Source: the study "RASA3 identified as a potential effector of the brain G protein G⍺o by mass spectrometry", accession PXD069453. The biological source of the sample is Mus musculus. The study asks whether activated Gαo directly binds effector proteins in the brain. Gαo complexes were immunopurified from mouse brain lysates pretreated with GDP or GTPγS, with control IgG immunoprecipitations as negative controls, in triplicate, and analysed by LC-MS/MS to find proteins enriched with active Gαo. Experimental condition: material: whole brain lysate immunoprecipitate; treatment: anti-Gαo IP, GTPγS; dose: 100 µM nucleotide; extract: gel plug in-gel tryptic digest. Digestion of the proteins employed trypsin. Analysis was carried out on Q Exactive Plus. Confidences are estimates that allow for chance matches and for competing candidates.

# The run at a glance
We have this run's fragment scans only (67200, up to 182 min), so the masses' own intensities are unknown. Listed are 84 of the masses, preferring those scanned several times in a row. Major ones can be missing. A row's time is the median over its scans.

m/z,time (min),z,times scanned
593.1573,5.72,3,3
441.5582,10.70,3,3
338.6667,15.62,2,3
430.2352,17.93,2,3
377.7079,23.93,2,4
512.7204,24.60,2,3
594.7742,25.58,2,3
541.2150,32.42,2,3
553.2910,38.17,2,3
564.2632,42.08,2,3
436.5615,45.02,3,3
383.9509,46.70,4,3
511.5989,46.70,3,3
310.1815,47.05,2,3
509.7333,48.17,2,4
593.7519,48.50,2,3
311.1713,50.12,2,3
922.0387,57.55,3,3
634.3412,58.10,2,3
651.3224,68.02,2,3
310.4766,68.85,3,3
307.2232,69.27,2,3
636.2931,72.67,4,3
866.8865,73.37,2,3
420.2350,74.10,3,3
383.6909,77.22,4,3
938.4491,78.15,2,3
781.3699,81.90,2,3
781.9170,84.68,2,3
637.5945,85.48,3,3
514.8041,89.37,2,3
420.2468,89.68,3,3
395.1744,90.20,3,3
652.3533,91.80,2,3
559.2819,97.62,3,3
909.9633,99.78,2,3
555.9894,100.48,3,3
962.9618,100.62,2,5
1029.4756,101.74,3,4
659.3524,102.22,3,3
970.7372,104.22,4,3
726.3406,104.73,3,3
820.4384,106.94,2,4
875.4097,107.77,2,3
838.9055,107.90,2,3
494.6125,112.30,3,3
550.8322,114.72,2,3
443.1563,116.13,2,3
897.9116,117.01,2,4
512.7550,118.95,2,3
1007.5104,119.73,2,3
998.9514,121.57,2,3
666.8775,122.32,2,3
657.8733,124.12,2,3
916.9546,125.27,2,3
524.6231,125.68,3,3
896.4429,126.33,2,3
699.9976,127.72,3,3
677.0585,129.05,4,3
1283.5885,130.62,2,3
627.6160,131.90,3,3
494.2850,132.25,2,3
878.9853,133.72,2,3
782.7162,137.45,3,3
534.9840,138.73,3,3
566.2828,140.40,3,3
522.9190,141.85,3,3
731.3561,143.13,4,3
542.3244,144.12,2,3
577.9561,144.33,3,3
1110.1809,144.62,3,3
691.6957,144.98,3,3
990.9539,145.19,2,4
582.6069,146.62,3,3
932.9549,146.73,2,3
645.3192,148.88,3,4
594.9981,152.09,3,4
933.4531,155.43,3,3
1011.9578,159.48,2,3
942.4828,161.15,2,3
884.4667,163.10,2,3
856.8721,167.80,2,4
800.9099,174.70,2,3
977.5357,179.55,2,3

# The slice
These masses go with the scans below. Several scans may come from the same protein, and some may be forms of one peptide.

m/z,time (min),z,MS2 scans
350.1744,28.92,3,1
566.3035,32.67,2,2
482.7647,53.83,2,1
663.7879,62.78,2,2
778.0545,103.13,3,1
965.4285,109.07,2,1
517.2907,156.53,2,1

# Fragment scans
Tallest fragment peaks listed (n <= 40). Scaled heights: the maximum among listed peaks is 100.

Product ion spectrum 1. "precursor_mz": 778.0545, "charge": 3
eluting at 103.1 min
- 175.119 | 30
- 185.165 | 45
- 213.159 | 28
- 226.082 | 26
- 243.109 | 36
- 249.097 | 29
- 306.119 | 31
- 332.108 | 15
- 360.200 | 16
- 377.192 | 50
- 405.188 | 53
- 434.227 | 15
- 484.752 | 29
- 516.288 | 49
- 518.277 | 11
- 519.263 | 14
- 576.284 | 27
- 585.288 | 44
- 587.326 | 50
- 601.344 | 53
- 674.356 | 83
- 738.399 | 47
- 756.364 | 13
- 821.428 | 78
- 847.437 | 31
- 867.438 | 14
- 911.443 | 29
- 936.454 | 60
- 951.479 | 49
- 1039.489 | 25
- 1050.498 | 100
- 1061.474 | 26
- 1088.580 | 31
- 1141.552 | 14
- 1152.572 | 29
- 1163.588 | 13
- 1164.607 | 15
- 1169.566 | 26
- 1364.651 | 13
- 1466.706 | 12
Proposed sequence: [Delta:H(2)C(2)]-RLTGFHETSNINDFSAGVANR 0.85
Source protein: Glutamine synthetase (Glul, P15105)
Annotation: y1 = 175.119, y3 = 360.200, y5 = 516.288, y6 = 587.326, y7 = 674.356, y8 = 821.428, y9 = 936.454, y10 = 1050.498, y11 = 1163.588, y13 = 1364.651, b5 = 601.344, b6 = 738.399, b7 = 867.438, b7++ = 434.227, b8++ = 484.752, b10 = 1169.566, b10++ = 585.288, b13++ = 756.364, b8-NH3 = 951.479, b9-H2O++ = 519.263, b10-H2O++ = 576.284

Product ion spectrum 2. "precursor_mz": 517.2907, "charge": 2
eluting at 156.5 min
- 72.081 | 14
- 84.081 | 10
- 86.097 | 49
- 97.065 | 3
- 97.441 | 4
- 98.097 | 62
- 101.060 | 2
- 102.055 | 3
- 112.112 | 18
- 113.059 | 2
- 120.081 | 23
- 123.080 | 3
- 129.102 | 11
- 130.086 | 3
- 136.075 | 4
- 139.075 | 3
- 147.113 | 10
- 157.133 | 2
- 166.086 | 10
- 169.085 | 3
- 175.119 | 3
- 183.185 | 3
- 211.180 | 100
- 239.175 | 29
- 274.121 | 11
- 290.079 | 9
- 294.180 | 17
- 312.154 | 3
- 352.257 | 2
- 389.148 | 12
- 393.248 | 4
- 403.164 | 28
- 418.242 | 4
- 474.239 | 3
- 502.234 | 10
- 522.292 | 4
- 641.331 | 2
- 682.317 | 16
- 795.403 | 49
Proposed sequence: [Delta:H(2)C(2)]-LVLC[Carbamidomethyl]EVFK 0.85
Source protein: Glutamine synthetase (Glul, P15105)
Annotation: y1 = 147.113, y2 = 294.180, y3 = 393.248, y4 = 522.292, y5 = 682.317, y6 = 795.403, b2 = 239.175, b3 = 352.257, b5 = 641.331, y1-H2O = 129.102, y1-NH3 = 130.086, a1 = 112.112, a2 = 211.180, LC[Carbamidomethyl] internal = 274.121, C[Carbamidomethyl]E internal = 290.079, C[Carbamidomethyl]EV internal = 389.148, LC[Carbamidomethyl]E internal = 403.164, VLC[Carbamidomethyl]E internal = 502.234, imm V = 72.081, imm K-NH3 = 84.081, imm L/I = 86.097, imm E = 102.055, imm F = 120.081

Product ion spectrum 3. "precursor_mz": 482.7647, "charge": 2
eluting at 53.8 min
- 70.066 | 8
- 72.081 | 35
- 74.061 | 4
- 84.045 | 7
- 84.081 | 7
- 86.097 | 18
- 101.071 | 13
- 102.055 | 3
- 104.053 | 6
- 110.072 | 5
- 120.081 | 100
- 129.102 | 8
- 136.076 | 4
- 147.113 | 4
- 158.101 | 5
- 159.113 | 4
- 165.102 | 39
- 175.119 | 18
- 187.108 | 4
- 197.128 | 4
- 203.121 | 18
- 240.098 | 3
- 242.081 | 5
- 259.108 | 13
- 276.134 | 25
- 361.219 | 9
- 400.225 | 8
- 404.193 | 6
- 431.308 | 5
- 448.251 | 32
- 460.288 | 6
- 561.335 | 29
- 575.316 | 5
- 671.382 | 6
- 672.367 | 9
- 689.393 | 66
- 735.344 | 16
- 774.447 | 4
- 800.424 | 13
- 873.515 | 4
Proposed sequence: FQQISSVR 0.99
Source protein: Synaptogyrin-3 (Syngr3, Q8R191)
Annotation: y1 = 175.119, y3 = 361.219, y4 = 448.251, y5 = 561.335, y6 = 689.393, b2 = 276.134, b3 = 404.193, y6-H2O = 671.382, y6-NH3 = 672.367, y7-NH3 = 800.424, y7-H2O++ = 400.225, b2-NH3 = 259.108, SV-CO internal = 159.113, SV internal = 187.108, imm V = 72.081, imm Q-NH3 = 84.045, imm L/I = 86.097, imm Q = 101.071, imm F = 120.081

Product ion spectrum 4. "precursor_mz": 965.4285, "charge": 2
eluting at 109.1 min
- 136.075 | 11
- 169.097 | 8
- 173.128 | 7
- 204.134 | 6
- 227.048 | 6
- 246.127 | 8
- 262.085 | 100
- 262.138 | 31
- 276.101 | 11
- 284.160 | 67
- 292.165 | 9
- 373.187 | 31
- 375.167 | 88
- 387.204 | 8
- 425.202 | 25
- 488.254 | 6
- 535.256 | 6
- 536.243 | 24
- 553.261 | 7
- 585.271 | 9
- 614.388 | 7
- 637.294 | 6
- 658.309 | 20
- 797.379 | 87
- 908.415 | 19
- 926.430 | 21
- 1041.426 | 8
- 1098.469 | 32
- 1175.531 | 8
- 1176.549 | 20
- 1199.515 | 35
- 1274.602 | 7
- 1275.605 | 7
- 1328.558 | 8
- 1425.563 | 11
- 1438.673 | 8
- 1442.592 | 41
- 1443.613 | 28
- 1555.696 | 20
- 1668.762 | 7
Proposed sequence: TC[Carbamidomethyl]LLNETGDEPFQYKN[Deamidated] 0.99
Source protein: Glutamine synthetase (Glul, P15105)
Annotation: y2 = 262.138, y3 = 425.202, y4 = 553.261, y6 = 797.379, y7 = 926.430, y9 = 1098.469, y10 = 1199.515, y11 = 1328.558, y12 = 1442.592, y13 = 1555.696, y14 = 1668.762, b2 = 262.085, b3 = 375.167, b4 = 488.254, y4-NH3 = 536.243, y7-H2O = 908.415, y12-NH3 = 1425.563, b5-NH3 = 585.271, YK internal = 292.165, PFQ internal = 373.187, C[Carbamidomethyl]LL internal = 387.204, imm Y = 136.075

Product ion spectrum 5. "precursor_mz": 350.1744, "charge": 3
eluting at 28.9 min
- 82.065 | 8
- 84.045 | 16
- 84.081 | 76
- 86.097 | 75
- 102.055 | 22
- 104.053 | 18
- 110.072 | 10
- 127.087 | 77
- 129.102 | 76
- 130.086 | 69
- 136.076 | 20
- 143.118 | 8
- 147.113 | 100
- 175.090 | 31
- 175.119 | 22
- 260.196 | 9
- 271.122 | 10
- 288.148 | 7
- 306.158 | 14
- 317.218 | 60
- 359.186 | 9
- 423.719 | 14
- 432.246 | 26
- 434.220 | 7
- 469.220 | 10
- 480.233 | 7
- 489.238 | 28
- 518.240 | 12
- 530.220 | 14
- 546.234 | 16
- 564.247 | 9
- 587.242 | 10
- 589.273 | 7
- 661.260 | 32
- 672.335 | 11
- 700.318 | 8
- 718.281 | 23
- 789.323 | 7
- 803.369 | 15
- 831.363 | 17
Proposed sequence: AMREEN[Deamidated]GLK 0.99
Source protein: Glutamine synthetase (Glul, P15105)
Annotation: y1 = 147.113, y2 = 260.196, y3 = 317.218, y4 = 432.246, y7++ = 423.719, y8++ = 489.238, b3 = 359.186, b7 = 789.323, y1-H2O = 129.102, y1-NH3 = 130.086, y8-H2O++ = 480.233, a2 = 175.090, MR internal = 288.148, REEN[Deamidated] internal = 530.220, MREE internal = 546.234, imm E-H2O = 84.045, imm K-NH3 = 84.081, imm L/I = 86.097, imm E = 102.055, imm M = 104.053

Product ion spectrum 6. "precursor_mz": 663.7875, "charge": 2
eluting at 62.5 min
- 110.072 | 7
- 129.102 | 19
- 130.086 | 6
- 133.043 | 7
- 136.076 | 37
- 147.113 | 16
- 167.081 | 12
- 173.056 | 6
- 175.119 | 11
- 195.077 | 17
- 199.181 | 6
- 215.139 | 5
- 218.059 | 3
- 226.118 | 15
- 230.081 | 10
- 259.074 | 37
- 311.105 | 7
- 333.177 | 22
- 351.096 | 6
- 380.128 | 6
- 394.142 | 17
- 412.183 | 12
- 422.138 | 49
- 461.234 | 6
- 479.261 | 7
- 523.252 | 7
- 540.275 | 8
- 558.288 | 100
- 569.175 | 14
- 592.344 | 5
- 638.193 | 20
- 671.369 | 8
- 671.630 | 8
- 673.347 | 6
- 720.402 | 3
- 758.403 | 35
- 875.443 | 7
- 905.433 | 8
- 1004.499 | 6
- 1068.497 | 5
Proposed sequence: [Gln->pyro-Glu]-QM[Oxidation]YM[Oxidation]SLPQGEK 0.99
Source protein: Glutamine synthetase (Glul, P15105)
Annotation: y1 = 147.113, y3 = 333.177, y4 = 461.234, y5 = 558.288, y6 = 671.369, y7 = 758.403, y8 = 905.433, y9 = 1068.497, b2 = 259.074, b3 = 422.138, b4 = 569.175, y1-H2O = 129.102, y1-NH3 = 130.086, y5-H2O = 540.275, y9-CH4SO = 1004.499, b2-CH4SO = 195.077, b5-H2O = 638.193, a3 = 394.142, PQ internal = 226.118, M[Oxidation]Y internal = 311.105, PQGE internal = 412.183, imm Y = 136.076

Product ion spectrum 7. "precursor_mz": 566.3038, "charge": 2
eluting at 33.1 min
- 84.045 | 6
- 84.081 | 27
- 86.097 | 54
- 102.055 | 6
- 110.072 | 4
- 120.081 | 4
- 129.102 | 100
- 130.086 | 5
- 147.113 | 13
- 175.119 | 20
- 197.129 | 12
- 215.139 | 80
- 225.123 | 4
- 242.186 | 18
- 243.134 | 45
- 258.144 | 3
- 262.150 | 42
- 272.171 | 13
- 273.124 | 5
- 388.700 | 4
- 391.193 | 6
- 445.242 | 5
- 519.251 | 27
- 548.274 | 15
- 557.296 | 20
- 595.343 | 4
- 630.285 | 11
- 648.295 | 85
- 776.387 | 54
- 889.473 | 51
Proposed sequence: EILKEQESR 0.99
Source protein: Parkinson disease protein 7 homolog (Park7, Q99LX0)
Annotation: y1 = 175.119, y2 = 262.150, y3 = 391.193, y4 = 519.251, y5 = 648.295, y6 = 776.387, y6++ = 388.700, y7 = 889.473, y7++ = 445.242, b2 = 243.134, y5-H2O = 630.285, b2-H2O = 225.123, b5-H2O = 595.343, a1 = 102.055, a2 = 215.139, precursor-H2O++ = 557.296, LK internal = 242.186, KE internal = 258.144, imm E-H2O = 84.045, imm K-NH3 = 84.081, imm L/I = 86.097

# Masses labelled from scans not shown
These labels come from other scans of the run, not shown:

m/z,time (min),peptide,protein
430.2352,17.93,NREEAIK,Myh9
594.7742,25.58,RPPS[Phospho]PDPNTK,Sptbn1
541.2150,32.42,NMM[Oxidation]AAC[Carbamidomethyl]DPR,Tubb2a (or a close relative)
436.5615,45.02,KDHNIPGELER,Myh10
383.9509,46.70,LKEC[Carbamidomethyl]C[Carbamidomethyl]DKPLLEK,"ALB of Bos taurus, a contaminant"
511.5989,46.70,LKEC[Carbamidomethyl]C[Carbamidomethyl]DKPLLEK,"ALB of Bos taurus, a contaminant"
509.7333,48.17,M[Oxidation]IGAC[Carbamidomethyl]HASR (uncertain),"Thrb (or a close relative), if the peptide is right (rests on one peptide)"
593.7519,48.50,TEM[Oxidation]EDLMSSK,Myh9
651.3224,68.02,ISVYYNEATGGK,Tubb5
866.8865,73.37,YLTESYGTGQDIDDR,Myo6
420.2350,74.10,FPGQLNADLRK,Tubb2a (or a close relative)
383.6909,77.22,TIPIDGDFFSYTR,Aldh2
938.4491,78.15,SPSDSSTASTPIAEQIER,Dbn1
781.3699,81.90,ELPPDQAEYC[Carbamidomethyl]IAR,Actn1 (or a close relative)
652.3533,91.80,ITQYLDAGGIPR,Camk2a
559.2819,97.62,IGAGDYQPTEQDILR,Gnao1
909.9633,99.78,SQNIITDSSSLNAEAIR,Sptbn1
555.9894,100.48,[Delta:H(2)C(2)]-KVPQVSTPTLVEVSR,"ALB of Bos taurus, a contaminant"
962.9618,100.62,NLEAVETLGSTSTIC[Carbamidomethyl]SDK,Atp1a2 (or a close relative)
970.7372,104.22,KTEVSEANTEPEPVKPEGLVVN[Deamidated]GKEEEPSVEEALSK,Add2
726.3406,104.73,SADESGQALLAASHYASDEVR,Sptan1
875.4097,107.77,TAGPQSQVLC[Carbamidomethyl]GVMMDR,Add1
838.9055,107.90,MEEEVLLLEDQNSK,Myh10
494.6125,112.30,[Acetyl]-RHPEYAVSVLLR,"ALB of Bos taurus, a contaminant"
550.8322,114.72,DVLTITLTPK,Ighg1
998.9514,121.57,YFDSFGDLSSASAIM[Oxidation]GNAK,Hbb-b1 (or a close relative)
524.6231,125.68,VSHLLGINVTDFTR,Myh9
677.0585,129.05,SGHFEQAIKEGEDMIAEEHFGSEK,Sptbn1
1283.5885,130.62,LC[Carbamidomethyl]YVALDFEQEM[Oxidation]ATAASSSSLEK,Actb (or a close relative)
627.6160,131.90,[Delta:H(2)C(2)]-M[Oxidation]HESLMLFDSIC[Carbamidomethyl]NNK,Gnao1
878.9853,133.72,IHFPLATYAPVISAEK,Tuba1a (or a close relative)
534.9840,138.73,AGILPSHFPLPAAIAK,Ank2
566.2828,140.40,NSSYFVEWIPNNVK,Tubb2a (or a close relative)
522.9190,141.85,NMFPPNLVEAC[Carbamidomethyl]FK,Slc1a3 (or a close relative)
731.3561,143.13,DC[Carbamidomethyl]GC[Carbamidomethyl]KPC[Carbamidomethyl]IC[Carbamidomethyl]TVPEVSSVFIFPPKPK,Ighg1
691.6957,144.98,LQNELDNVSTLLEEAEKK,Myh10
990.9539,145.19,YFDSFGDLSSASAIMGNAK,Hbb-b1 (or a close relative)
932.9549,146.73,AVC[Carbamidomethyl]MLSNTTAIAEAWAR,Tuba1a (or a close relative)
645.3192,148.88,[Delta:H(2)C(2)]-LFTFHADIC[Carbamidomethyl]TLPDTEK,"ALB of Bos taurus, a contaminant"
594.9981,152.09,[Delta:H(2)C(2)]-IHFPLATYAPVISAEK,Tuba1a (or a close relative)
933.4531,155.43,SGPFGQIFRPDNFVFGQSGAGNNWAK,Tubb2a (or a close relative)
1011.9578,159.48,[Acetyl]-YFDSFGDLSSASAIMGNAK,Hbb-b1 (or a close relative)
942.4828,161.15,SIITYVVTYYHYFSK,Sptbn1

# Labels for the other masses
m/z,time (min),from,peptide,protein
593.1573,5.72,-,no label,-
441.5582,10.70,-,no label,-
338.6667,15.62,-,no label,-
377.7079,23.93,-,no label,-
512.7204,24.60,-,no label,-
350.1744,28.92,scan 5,AMREEN[Deamidated]GLK,Glul
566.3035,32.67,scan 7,EILKEQESR,Park7
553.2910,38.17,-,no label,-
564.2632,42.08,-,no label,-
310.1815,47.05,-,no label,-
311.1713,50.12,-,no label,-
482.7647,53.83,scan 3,FQQISSVR,Syngr3
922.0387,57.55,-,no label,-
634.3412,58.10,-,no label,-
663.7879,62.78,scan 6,[Gln->pyro-Glu]-QM[Oxidation]YM[Oxidation]SLPQGEK,Glul
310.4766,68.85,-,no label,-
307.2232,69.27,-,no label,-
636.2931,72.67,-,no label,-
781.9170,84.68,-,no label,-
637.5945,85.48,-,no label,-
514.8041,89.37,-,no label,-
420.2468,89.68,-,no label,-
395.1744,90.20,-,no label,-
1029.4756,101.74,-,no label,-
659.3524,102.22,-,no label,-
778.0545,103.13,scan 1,[Delta:H(2)C(2)]-RLTGFHETSNINDFSAGVANR,Glul
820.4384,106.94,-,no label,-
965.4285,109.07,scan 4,TC[Carbamidomethyl]LLNETGDEPFQYKN[Deamidated],Glul
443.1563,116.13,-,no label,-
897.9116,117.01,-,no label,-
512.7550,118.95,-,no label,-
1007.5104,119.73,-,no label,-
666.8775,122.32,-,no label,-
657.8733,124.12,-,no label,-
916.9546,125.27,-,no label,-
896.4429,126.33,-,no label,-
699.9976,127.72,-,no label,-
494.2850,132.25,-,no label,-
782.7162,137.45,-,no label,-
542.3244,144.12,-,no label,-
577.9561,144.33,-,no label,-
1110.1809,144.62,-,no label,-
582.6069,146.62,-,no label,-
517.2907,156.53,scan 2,[Delta:H(2)C(2)]-LVLC[Carbamidomethyl]EVFK,Glul
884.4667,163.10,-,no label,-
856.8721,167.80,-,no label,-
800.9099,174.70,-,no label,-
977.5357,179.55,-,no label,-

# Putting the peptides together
- Scans 1, 2, 4, 5 and 6: 5 peptides of Glutamine synthetase (Glul, P15105). These scans cover residues 15-25, 96-103, 260-268, 299-319 and 358-373 of its 373 residues.